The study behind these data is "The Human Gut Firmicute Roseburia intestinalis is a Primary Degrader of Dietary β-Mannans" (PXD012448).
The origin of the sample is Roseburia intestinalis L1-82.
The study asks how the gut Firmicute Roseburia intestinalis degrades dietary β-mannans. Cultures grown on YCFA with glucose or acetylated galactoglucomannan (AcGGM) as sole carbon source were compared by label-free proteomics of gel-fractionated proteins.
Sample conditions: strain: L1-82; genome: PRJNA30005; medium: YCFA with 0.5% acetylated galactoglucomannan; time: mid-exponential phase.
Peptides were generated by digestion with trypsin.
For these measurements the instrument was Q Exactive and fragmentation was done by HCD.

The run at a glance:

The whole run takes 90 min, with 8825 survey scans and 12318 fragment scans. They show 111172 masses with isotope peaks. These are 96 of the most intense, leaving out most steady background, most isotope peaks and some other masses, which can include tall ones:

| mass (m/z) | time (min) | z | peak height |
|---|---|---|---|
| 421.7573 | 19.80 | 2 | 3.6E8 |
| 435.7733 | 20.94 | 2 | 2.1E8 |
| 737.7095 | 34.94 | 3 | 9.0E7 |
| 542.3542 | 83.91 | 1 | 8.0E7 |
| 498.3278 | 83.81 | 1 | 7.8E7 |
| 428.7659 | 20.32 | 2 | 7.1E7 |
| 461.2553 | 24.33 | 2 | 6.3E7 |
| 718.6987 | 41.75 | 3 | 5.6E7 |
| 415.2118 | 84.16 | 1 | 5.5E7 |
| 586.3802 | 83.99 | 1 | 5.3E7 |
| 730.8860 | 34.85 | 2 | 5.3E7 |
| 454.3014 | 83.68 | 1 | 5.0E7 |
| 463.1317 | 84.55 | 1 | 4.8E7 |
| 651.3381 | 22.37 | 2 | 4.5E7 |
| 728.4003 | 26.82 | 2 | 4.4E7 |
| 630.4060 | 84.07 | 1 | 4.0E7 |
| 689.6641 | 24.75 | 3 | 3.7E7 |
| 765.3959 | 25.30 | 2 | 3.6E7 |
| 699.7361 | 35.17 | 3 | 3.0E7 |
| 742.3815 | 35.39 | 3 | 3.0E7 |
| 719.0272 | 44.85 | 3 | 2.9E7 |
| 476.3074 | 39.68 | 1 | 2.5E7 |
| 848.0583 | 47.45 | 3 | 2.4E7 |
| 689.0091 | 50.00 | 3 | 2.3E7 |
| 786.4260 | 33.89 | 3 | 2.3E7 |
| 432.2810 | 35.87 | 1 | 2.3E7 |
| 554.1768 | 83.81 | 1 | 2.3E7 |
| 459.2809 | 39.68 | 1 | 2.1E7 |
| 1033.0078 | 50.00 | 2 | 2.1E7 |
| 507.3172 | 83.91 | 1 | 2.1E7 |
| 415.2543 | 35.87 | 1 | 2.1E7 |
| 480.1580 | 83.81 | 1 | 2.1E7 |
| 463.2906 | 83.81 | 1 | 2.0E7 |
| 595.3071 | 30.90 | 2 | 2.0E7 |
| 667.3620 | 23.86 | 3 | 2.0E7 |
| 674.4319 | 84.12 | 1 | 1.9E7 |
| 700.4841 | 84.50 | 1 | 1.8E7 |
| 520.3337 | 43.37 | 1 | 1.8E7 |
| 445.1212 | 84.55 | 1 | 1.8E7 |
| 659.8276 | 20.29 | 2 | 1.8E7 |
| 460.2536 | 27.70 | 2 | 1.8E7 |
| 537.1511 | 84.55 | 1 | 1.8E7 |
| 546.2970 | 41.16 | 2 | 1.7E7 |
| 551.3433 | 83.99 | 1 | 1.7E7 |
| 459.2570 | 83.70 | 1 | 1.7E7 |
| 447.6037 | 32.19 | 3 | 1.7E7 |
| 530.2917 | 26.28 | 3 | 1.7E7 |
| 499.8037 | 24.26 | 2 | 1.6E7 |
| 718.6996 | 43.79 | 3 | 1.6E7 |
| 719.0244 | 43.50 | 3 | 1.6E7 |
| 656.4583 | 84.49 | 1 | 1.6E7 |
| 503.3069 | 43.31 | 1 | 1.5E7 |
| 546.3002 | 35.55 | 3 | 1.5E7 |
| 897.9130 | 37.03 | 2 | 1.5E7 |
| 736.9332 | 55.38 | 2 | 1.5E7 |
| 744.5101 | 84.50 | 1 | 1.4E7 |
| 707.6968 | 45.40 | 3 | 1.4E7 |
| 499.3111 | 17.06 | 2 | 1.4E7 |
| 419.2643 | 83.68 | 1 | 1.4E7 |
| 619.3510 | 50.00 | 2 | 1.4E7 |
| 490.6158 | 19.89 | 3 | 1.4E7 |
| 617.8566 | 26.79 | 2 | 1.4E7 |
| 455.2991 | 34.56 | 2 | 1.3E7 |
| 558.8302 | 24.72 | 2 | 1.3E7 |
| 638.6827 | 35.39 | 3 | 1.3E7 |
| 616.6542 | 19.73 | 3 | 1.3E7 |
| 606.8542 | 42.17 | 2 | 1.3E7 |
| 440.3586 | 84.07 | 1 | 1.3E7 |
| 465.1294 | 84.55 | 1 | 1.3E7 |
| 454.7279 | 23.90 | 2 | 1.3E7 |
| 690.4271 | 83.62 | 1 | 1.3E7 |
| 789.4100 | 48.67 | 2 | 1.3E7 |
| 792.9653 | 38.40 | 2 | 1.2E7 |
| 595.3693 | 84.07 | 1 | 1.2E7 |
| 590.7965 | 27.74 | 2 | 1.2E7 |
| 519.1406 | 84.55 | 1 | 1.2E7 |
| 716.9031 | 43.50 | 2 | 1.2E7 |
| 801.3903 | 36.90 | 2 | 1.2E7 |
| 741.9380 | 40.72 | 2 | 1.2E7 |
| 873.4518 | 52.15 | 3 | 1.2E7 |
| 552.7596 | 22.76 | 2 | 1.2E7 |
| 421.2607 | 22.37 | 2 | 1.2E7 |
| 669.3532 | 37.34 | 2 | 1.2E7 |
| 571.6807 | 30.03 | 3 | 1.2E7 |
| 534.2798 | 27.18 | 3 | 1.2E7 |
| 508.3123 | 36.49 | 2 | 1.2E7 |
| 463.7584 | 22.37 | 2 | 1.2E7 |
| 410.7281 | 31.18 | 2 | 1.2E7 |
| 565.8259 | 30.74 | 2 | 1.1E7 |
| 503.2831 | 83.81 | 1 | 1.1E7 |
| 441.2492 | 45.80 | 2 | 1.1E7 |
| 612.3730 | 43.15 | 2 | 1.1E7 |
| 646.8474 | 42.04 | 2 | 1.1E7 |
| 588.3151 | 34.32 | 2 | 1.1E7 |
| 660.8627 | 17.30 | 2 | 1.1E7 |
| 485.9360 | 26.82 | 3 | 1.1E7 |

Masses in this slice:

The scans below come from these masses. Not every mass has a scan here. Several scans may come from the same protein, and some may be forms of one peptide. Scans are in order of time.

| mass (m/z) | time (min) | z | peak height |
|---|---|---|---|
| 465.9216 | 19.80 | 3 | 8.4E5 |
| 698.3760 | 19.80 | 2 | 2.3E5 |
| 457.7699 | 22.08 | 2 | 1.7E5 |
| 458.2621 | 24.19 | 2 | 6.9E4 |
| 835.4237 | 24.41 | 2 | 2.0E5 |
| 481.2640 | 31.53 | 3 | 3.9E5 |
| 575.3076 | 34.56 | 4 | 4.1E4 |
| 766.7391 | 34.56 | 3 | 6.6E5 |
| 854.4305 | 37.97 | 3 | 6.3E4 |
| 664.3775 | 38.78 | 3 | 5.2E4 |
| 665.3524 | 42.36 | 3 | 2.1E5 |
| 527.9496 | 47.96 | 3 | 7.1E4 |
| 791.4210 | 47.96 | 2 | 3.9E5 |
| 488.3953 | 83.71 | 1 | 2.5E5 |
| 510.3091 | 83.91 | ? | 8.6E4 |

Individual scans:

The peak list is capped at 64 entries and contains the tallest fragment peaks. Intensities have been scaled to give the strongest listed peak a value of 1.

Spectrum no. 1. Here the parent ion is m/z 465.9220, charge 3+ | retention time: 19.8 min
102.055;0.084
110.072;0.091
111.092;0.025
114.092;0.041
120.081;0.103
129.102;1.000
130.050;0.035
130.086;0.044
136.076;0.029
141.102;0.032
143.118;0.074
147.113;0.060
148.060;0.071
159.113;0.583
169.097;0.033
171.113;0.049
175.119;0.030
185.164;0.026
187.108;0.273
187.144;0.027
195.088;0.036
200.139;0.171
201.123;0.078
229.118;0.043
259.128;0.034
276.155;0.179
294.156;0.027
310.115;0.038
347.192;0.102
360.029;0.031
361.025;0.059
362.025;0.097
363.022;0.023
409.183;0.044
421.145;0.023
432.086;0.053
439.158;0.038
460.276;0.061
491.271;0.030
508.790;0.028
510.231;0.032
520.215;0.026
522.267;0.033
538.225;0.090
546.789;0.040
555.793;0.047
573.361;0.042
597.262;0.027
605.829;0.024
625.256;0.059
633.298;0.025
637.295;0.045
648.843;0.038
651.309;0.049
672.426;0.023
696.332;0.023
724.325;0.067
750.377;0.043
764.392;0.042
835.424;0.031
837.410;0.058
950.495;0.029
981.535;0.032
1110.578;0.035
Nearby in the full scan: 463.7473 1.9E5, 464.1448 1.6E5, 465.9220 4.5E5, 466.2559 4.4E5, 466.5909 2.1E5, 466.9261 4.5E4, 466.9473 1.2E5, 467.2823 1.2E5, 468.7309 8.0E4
Call: VSVEDGHVIIAKE, 99%
Protein: Phosphoribosylglycinamide formyltransferase (purN, C7G6J7)
Peak identities: y1 at 148.060 | y2 at 276.155 | y3 at 347.192 | y4 at 460.276 | y5 at 573.361 | y6 at 672.426 | y9 at 981.535 | y9²⁺ at 491.271 | y10 at 1110.578 | y10²⁺ at 555.793 | y12²⁺ at 648.843 | b2 at 187.108 | b7 at 724.325 | y1-H2O at 130.050 | y2-NH3 at 259.128 | y10-H2O²⁺ at 546.789 | b2-H2O at 169.097 | a2 at 159.113 | a7 at 696.332 | int(GHV) at 294.156 | int(DGH) at 310.115 | int(DGHV) at 409.183 | int(EDGH) at 439.158 | Imm-E at 102.055 | Imm-H at 110.072

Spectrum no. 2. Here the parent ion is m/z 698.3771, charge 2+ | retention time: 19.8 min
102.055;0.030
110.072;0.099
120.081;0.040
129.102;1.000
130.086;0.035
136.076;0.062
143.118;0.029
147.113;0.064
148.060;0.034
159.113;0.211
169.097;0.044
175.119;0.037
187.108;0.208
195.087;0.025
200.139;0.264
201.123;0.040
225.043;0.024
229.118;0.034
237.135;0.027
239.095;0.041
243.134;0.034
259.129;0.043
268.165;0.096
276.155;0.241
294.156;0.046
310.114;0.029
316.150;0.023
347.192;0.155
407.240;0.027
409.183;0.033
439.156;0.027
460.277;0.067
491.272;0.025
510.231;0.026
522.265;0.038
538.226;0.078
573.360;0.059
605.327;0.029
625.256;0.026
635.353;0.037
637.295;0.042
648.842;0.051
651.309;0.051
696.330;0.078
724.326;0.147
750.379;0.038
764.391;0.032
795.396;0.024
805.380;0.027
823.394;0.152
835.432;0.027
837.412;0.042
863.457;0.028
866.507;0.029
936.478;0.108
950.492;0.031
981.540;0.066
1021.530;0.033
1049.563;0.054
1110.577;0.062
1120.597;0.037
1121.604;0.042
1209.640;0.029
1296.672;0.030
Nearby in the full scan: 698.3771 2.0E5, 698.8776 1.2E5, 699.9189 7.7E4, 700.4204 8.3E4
Same neutral mass as scan 1, at another charge and at about the same time. The peaks in common include that scan's y2, y3, y4, y5, y9, y9²⁺, y10 and y12²⁺.
Call: VSVEDGHVIIAKE, 99%
Protein: Phosphoribosylglycinamide formyltransferase (purN, C7G6J7)
Peak identities: y1 at 148.060 | y2 at 276.155 | y3 at 347.192 | y4 at 460.277 | y5 at 573.360 | y8 at 866.507 | y9 at 981.540 | y9²⁺ at 491.272 | y10 at 1110.577 | y11 at 1209.640 | y11²⁺ at 605.327 | y12 at 1296.672 | y12²⁺ at 648.842 | b2 at 187.108 | b7 at 724.326 | b8 at 823.394 | b9 at 936.478 | b10 at 1049.563 | b11 at 1120.597 | y2-NH3 at 259.129 | b2-H2O at 169.097 | b3-H2O at 268.165 | b8-H2O at 805.380 | a2 at 159.113 | a7 at 696.330 | a8 at 795.396 | int(GH) at 195.087 | int(AK) at 200.139 | int(VE-CO) at 201.123 | int(VE) at 229.118 | int(HV) at 237.135 | int(GHV) at 294.156 | int(DGH) at 310.114 | int(SVE) at 316.150 | int(GHVI) at 407.240 | int(DGHV) at 409.183 | int(EDGH) at 439.156 | Imm-E at 102.055 | Imm-H at 110.072 | b11 isotope at 1121.604

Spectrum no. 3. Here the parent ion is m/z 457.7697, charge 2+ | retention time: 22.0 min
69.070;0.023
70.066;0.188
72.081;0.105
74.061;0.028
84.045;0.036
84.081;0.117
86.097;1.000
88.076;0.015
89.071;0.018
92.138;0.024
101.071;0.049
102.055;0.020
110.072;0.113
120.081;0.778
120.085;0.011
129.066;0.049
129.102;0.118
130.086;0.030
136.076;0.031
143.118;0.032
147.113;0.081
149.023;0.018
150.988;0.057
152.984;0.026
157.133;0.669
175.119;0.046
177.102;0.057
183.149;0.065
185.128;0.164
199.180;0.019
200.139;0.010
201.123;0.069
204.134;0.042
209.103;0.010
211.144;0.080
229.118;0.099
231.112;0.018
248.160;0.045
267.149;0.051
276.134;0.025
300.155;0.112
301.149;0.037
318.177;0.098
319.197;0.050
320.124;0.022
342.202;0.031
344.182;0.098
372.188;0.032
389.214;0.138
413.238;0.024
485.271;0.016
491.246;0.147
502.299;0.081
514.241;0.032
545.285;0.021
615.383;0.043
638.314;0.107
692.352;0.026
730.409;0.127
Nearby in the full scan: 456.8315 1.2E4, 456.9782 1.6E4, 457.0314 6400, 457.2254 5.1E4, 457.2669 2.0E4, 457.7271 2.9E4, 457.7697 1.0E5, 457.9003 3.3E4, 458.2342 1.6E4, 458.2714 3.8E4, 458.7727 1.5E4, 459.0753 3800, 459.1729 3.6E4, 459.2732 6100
Call: AIDLIANGK, 99%
Protein: Phosphoribosylglycinamide formyltransferase (purN, C7G6J7)
Peak identities: y1 at 147.113 | y2 at 204.134 | y3 at 318.177 | y4 at 389.214 | y5 at 502.299 | y6 at 615.383 | y7 at 730.409 | b2 at 185.128 | b3 at 300.155 | b4 at 413.238 | y1-H2O at 129.102 | y1-NH3 at 130.086 | y3-NH3 at 301.149 | y4-NH3 at 372.188 | y5-NH3 at 485.271 | a2 at 157.133 | int(ID-CO) at 201.123 | int(ID) at 229.118 | int(IDL) at 342.202 | Imm-K-NH3 at 84.081 | Imm-L/I at 86.097

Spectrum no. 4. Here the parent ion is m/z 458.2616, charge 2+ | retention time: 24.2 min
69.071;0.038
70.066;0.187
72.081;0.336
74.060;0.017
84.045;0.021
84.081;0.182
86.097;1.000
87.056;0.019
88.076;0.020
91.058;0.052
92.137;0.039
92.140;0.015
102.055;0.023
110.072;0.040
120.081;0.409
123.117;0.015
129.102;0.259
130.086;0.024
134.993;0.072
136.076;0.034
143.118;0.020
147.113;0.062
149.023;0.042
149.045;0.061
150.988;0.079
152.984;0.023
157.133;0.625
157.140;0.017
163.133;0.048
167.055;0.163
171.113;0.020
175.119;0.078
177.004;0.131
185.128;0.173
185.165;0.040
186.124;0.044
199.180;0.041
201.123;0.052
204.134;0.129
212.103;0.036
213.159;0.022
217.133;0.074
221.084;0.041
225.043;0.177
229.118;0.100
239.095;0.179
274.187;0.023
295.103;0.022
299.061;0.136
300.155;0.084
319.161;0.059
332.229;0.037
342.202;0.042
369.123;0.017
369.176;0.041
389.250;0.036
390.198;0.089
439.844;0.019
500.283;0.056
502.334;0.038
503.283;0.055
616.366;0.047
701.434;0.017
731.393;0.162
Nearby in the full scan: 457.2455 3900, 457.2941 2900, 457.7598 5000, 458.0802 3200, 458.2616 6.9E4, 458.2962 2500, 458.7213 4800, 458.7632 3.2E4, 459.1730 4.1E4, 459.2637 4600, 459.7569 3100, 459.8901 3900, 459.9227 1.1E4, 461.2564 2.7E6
Compared with scan 3, the neutral mass is about 0.98 Da heavier. Shared peaks include that scan's b2, b3, y1 and y2. Shifted by that mass: that scan's y3 to 319.161, y4 to 390.198, y5 to 503.283, y6 to 616.366, y7 to 731.393.
Call: AIDLIAN(+0.98)GK, 99%
Protein: Phosphoribosylglycinamide formyltransferase (purN, C7G6J7)
Peak identities: y1 at 147.113 | y2 at 204.134 | y3 at 319.161 | y4 at 390.198 | y5 at 503.283 | y6 at 616.366 | y7 at 731.393 | b2 at 185.128 | b3 at 300.155 | y1-H2O at 129.102 | y1-NH3 at 130.086 | y2-H2O at 186.124 | a2 at 157.133 | int(ID-CO) at 201.123 | int(ID) at 229.118 | int(IDL) at 342.202 | Imm-K-NH3 at 84.081 | Imm-L/I at 86.097

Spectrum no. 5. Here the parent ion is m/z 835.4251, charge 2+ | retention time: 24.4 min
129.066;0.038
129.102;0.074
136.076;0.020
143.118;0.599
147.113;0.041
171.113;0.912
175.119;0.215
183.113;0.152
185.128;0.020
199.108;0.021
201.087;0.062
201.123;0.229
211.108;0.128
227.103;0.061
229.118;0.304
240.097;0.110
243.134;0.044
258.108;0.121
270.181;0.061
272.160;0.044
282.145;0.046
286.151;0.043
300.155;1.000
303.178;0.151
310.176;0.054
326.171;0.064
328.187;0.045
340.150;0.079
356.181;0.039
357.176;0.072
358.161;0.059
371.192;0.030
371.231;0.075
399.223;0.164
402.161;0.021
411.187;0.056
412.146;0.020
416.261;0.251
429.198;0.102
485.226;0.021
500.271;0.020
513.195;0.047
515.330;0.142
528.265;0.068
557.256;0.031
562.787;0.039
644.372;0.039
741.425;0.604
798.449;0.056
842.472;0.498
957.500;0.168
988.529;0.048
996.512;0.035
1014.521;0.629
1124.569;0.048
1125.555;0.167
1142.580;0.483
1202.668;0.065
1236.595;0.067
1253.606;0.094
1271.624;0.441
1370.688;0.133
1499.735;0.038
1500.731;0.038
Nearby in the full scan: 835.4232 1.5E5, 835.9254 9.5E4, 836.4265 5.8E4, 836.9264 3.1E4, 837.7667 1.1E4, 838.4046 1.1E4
Call: AVEVEQGDTPEVLQR, 99%
Protein: Phosphoribosylglycinamide formyltransferase (purN, C7G6J7)
Peak identities: y1 at 175.119 | y2 at 303.178 | y3 at 416.261 | y4 at 515.330 | y5 at 644.372 | y6 at 741.425 | y7 at 842.472 | y8 at 957.500 | y9 at 1014.521 | y10 at 1142.580 | y11 at 1271.624 | y12 at 1370.688 | y13 at 1499.735 | b2 at 171.113 | b3 at 300.155 | b4 at 399.223 | b5 at 528.265 | y2-NH3 at 286.151 | y9-H2O at 996.512 | y10-H2O at 1124.569 | y10-NH3 at 1125.555 | y10-H2O²⁺ at 562.787 | y11-H2O at 1253.606 | b3-H2O at 282.145 | a2 at 143.118 | a3 at 272.160 | a4 at 371.231 | a5 at 500.271 | int(TP) at 199.108 | int(VE-CO) at 201.123 | int(VE-H2O) at 211.108 | int(PE) at 227.103 | int(VE) at 229.118 | int(EQ-H2O) at 240.097 | int(EQ) at 258.108 | int(VEV-H2O) at 310.176 | int(PEV) at 326.171 | int(VEV) at 328.187 | int(EVE-H2O) at 340.150 | int(VEQ) at 357.176 | int(EVE) at 358.161 | int(QGDT) at 402.161 | y13 isotope at 1500.731

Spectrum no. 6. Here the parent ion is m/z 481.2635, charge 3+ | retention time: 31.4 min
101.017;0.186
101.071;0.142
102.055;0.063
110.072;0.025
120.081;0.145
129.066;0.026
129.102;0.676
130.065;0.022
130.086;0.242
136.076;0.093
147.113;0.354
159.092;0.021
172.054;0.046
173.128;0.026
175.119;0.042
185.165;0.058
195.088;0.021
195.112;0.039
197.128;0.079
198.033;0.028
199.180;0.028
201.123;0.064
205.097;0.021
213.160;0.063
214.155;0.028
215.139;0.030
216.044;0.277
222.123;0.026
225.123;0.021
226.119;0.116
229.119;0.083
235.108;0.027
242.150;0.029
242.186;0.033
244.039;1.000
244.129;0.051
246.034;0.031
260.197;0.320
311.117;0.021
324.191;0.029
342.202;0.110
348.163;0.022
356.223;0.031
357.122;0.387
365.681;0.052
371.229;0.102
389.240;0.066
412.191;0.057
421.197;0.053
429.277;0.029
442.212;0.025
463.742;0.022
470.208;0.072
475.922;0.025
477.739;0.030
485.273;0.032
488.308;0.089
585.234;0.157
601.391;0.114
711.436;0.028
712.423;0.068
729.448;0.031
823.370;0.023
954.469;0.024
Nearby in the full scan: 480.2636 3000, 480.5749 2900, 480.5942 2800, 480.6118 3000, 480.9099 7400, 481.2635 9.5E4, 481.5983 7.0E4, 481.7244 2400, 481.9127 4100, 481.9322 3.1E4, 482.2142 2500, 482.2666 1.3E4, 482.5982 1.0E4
Call: unknown

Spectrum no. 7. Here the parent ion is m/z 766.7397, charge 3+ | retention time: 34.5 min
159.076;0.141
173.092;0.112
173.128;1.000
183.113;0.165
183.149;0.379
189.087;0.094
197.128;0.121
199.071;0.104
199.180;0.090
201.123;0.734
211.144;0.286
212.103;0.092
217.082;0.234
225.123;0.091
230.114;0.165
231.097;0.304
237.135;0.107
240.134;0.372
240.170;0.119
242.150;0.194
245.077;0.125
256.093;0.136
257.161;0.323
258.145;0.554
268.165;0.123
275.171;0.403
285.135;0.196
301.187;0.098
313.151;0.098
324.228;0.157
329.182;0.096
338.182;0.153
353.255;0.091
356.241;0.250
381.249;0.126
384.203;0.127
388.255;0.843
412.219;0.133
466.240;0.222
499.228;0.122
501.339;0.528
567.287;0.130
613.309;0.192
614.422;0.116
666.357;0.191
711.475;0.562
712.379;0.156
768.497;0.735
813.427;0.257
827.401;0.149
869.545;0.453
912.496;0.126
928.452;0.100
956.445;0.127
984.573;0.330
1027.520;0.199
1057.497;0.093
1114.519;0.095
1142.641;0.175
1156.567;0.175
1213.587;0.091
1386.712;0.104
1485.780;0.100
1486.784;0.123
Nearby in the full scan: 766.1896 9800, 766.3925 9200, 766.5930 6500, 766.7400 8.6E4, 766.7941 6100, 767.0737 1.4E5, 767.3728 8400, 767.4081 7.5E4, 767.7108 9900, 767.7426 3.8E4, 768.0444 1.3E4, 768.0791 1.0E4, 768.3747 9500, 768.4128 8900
Call: VTGATVHFVDEGTDTGPIILQK, 99%
Protein: Phosphoribosylglycinamide formyltransferase (purN, C7G6J7)
Peak identities: y2 at 275.171 | y3 at 388.255 | y4 at 501.339 | y5 at 614.422 | y6 at 711.475 | y6²⁺ at 356.241 | y7 at 768.497 | y8 at 869.545 | y9 at 984.573 | y11 at 1142.641 | y13 at 1386.712 | y14 at 1485.780 | b2 at 201.123 | b3 at 258.145 | b4 at 329.182 | b7 at 666.357 | b8 at 813.427 | b9 at 912.496 | b10 at 1027.520 | b11 at 1156.567 | b12 at 1213.587 | y2-H2O at 257.161 | b2-H2O at 183.113 | b3-H2O at 240.134 | b5-H2O at 412.219 | a2 at 173.128 | a4 at 301.187 | int(TG) at 159.076 | int(AT) at 173.092 | int(PI-CO) at 183.149 | int(TD-CO) at 189.087 | int(TD-H2O) at 199.071 | int(PI) at 211.144 | int(TGA-H2O) at 212.103 | int(TD) at 217.082 | int(TGA) at 230.114 | int(VH) at 237.135 | int(LQ) at 242.150 | int(DE) at 245.077 | int(GPI) at 268.165 | int(HF) at 285.135 | int(PII) at 324.228 | int(TVH) at 338.182 | int(GPII) at 381.249 | int(VHF) at 384.203 | int(HFVD) at 499.228 | y14 isotope at 1486.784

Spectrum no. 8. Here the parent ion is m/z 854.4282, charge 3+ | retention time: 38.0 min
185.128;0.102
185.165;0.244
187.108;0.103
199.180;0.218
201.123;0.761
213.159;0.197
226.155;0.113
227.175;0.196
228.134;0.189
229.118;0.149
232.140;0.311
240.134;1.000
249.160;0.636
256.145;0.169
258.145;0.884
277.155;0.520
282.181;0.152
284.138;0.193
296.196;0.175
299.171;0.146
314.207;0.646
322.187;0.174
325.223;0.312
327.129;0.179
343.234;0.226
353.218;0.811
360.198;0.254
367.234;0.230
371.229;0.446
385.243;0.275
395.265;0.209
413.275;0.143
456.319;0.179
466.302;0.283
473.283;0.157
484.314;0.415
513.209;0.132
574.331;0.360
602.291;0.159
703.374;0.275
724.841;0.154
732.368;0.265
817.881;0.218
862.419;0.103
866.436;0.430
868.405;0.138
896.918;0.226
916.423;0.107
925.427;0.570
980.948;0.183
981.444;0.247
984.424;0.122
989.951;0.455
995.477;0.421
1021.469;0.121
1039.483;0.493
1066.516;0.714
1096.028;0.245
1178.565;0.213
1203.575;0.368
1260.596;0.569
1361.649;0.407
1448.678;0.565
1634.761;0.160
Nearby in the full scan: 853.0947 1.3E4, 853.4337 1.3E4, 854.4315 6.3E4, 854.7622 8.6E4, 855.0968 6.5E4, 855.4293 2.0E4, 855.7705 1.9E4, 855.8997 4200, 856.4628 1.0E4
Call: AVSLLVEGGTWSTGHAEYETLQGR, 99%
Protein: GerMN domain-containing protein (ROSINTL182_08813, C7GFV6)
Peak identities: y2 at 232.140 | y3 at 360.198 | y4 at 473.283 | y5 at 574.331 | y6 at 703.374 | y7 at 866.436 | y8 at 995.477 | y9 at 1066.516 | y10 at 1203.575 | y10²⁺ at 602.291 | y11 at 1260.596 | y12 at 1361.649 | y13 at 1448.678 | y13²⁺ at 724.841 | y14 at 1634.761 | y14²⁺ at 817.881 | y15²⁺ at 868.405 | y16²⁺ at 896.918 | y17²⁺ at 925.427 | y18²⁺ at 989.951 | y19²⁺ at 1039.483 | y20²⁺ at 1096.028 | b3 at 258.145 | b4 at 371.229 | b5 at 484.314 | y17-H2O²⁺ at 916.423 | y18-H2O²⁺ at 980.948 | b3-H2O at 240.134 | b4-H2O at 353.218 | b5-H2O at 466.302 | a4 at 343.234 | a5 at 456.319 | int(LV-CO) at 185.165 | int(VS) at 187.108 | int(LL-CO) at 199.180 | int(SL) at 201.123 | int(LV) at 213.159 | int(LL) at 227.175 | int(VE) at 229.118 | int(SLL-H2O) at 296.196 | int(LQG) at 299.171 | int(SLL) at 314.207 | int(VSLL) at 413.275 | y18-H2O²⁺ isotope at 981.444

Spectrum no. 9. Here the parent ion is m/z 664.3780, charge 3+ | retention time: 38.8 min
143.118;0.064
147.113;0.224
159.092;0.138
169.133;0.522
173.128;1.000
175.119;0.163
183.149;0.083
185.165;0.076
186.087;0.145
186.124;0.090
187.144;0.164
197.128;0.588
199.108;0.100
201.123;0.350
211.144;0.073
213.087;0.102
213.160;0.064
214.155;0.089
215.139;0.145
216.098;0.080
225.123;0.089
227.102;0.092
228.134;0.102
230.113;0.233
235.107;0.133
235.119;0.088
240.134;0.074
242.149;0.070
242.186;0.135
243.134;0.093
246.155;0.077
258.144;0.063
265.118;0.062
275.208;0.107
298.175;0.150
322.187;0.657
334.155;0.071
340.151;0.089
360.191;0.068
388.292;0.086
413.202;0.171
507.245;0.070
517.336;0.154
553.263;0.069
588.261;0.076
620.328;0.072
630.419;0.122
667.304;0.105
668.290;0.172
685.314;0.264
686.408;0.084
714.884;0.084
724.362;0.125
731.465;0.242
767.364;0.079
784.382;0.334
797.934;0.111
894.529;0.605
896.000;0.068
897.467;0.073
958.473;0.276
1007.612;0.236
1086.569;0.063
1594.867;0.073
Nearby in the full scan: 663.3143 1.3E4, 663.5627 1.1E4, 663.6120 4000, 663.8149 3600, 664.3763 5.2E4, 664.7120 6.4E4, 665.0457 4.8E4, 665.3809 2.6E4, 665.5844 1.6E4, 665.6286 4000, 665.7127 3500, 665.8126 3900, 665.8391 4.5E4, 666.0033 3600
Call: SIPVTDGTNVIYTIELKK, 99%
Protein: 3-dehydroquinate synthase (aroB, C7GEB2)
Peak identities: y1 at 147.113 | y2 at 275.208 | y3 at 388.292 | y4 at 517.336 | y5 at 630.419 | y6 at 731.465 | y7 at 894.529 | y8 at 1007.612 | y14 at 1594.867 | y14²⁺ at 797.934 | y16²⁺ at 896.000 | b2 at 201.123 | b3 at 298.175 | a2 at 173.128 | int(PVTD) at 413.202 | int(YTIE) at 507.245

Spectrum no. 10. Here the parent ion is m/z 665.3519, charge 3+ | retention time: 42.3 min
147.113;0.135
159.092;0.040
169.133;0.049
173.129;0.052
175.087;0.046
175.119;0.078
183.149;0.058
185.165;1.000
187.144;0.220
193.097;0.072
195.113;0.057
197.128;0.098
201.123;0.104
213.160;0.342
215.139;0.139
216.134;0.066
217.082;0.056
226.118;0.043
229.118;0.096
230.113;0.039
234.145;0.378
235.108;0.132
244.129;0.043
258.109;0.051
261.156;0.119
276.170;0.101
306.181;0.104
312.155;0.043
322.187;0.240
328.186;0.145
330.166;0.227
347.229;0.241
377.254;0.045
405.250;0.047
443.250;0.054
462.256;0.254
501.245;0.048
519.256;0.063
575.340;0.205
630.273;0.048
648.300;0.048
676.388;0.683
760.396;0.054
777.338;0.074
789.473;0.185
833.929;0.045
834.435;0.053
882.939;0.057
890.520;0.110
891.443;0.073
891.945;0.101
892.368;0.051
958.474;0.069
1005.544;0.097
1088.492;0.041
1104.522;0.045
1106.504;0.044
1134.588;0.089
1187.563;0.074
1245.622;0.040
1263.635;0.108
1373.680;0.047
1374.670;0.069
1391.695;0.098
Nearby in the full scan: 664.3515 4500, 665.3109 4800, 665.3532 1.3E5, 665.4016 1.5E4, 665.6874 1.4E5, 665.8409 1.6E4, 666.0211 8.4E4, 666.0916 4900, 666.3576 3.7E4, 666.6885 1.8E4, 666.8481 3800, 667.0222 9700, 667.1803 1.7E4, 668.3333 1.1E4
Call: VLDFKQEEDTITLDLSK, 99%
Protein: GerMN domain-containing protein (ROSINTL182_08813, C7GFV6)
Peak identities: y1 at 147.113 | y2 at 234.145 | y3 at 347.229 | y4 at 462.256 | y5 at 575.340 | y6 at 676.388 | y7 at 789.473 | y8 at 890.520 | y9 at 1005.544 | y10 at 1134.588 | y11 at 1263.635 | y12 at 1391.695 | y13²⁺ at 760.396 | y14²⁺ at 833.929 | y15²⁺ at 891.443 | b2 at 213.160 | b3 at 328.186 | b9 at 1104.522 | y2-H2O at 216.134 | y11-H2O at 1245.622 | y12-H2O at 1373.680 | y12-NH3 at 1374.670 | b10-H2O at 1187.563 | a2 at 185.165 | int(LS-CO) at 173.129 | int(TI-CO) at 187.144 | int(TI-H2O) at 197.128 | int(LS) at 201.123 | int(TI) at 215.139 | int(DT) at 217.082 | int(LD) at 229.118 | int(QE-CO) at 230.113 | int(QE) at 258.109 | int(FK) at 276.170 | int(DTI-H2O) at 312.155 | int(DTI) at 330.166 | int(ITLD) at 443.250 | int(DFKQ) at 519.256 | y14²⁺ isotope at 834.435 | y15²⁺ isotope at 891.945

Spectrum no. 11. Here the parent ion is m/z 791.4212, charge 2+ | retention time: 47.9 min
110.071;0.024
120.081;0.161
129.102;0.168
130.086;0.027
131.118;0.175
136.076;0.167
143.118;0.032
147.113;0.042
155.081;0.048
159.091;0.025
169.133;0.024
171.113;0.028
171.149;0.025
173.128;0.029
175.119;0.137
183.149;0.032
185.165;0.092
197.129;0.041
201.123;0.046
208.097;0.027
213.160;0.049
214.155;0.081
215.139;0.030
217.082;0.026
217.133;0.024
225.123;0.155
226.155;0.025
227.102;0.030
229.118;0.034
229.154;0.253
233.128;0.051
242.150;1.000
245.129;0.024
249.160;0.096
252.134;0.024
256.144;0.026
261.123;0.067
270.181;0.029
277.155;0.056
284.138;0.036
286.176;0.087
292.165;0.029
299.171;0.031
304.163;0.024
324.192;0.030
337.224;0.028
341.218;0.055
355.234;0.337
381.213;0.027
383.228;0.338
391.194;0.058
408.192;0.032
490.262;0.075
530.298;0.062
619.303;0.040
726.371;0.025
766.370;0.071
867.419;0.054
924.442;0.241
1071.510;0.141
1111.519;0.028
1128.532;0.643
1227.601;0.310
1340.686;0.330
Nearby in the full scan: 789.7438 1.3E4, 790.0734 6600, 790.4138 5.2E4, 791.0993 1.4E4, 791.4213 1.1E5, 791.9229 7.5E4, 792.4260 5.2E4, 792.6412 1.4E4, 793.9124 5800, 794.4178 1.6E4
Call: IQLVGFGTFEVSER, 99%
Protein: DNA-binding protein HU (hup, C7G8F4)
Peak identities: y1 at 175.119 | y2 at 304.163 | y3 at 391.194 | y4 at 490.262 | y5 at 619.303 | y6 at 766.370 | y7 at 867.419 | y8 at 924.442 | y9 at 1071.510 | y10 at 1128.532 | y11 at 1227.601 | y12 at 1340.686 | b2 at 242.150 | b3 at 355.234 | b2-NH3 at 225.123 | b3-H2O at 337.224 | a2 at 214.155 | int(LV-CO) at 185.165 | int(EV-CO) at 201.123 | int(LV) at 213.160 | int(SE) at 217.082 | int(EV) at 229.118 | int(LVG) at 270.181 | int(QLV) at 341.218 | Imm-F at 120.081

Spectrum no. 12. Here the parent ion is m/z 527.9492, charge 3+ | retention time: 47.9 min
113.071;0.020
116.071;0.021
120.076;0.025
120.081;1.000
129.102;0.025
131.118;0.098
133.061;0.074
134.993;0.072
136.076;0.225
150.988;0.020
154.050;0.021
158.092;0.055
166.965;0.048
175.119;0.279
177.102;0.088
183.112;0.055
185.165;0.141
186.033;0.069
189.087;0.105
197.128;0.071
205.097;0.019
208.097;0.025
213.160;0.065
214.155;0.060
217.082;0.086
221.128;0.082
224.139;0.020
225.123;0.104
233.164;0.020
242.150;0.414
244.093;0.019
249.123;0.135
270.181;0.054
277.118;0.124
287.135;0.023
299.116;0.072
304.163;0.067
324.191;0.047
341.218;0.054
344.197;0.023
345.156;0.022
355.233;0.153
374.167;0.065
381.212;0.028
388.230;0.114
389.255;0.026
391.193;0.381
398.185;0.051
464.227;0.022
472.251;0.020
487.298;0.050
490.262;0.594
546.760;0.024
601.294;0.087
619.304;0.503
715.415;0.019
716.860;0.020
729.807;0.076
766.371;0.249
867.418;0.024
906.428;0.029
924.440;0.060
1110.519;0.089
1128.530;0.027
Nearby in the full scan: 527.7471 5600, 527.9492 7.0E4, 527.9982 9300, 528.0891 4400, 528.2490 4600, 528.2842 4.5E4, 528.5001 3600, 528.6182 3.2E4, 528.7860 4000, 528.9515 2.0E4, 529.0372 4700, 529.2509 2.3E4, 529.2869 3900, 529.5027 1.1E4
Same neutral mass as scan 11, at another charge and at about the same time. The peaks in common include that scan's y2, y3, y4, y5, y6, y7, y8 and y10.
Call: IQLVGFGTFEVSER, 99%
Protein: DNA-binding protein HU (hup, C7G8F4)
Peak identities: y1 at 175.119 | y2 at 304.163 | y3 at 391.193 | y4 at 490.262 | y5 at 619.304 | y6 at 766.371 | y7 at 867.418 | y8 at 924.440 | y10 at 1128.530 | b2 at 242.150 | b3 at 355.233 | b7 at 715.415 | y1-NH3 at 158.092 | y2-NH3 at 287.135 | y3-NH3 at 374.167 | y4-H2O at 472.251 | y5-H2O at 601.294 | y8-H2O at 906.428 | y10-H2O at 1110.519 | b2-H2O at 224.139 | b2-NH3 at 225.123 | a2 at 214.155 | int(GF-CO) at 177.102 | int(LV-CO) at 185.165 | int(SE-CO) at 189.087 | int(GF) at 205.097 | int(LV) at 213.160 | int(SE) at 217.082 | int(TF-CO) at 221.128 | int(TF) at 249.123 | int(LVG) at 270.181 | int(FE) at 277.118 | int(QLV) at 341.218 | Imm-F at 120.081

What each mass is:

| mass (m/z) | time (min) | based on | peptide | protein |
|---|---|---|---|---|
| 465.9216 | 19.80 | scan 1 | VSVEDGHVIIAKE | purN |
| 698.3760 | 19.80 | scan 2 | VSVEDGHVIIAKE | purN |
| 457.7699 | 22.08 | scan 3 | AIDLIANGK | purN |
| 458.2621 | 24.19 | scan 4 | AIDLIAN(+0.98)GK | purN |
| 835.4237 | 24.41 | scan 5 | AVEVEQGDTPEVLQR | purN |
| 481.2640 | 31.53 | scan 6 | unlabelled | - |
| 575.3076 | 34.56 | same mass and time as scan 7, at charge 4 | VTGATVHFVDEGTDTGPIILQK | purN |
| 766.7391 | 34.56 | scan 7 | VTGATVHFVDEGTDTGPIILQK | purN |
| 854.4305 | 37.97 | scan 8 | AVSLLVEGGTWSTGHAEYETLQGR | GerMN domain-containing protein (C7GFV6) |
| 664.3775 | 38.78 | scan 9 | SIPVTDGTNVIYTIELKK | aroB |
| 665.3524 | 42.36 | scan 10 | VLDFKQEEDTITLDLSK | GerMN domain-containing protein (C7GFV6) |
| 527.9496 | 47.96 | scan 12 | IQLVGFGTFEVSER | hup |
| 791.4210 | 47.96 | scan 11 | IQLVGFGTFEVSER | hup |
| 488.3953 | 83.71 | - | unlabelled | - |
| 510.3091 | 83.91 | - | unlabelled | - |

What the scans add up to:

- Scans 1, 2, 3, 4, 5 and 7: 4 peptides of Phosphoribosylglycinamide formyltransferase (purN, C7G6J7). These scans cover residues 138-174 and 188-209 of its 209 residues.
- Scans 8 and 10: 2 peptides of GerMN domain-containing protein (ROSINTL182_08813, C7GFV6). These scans cover residues 89-105 and 138-161 of its 168 residues.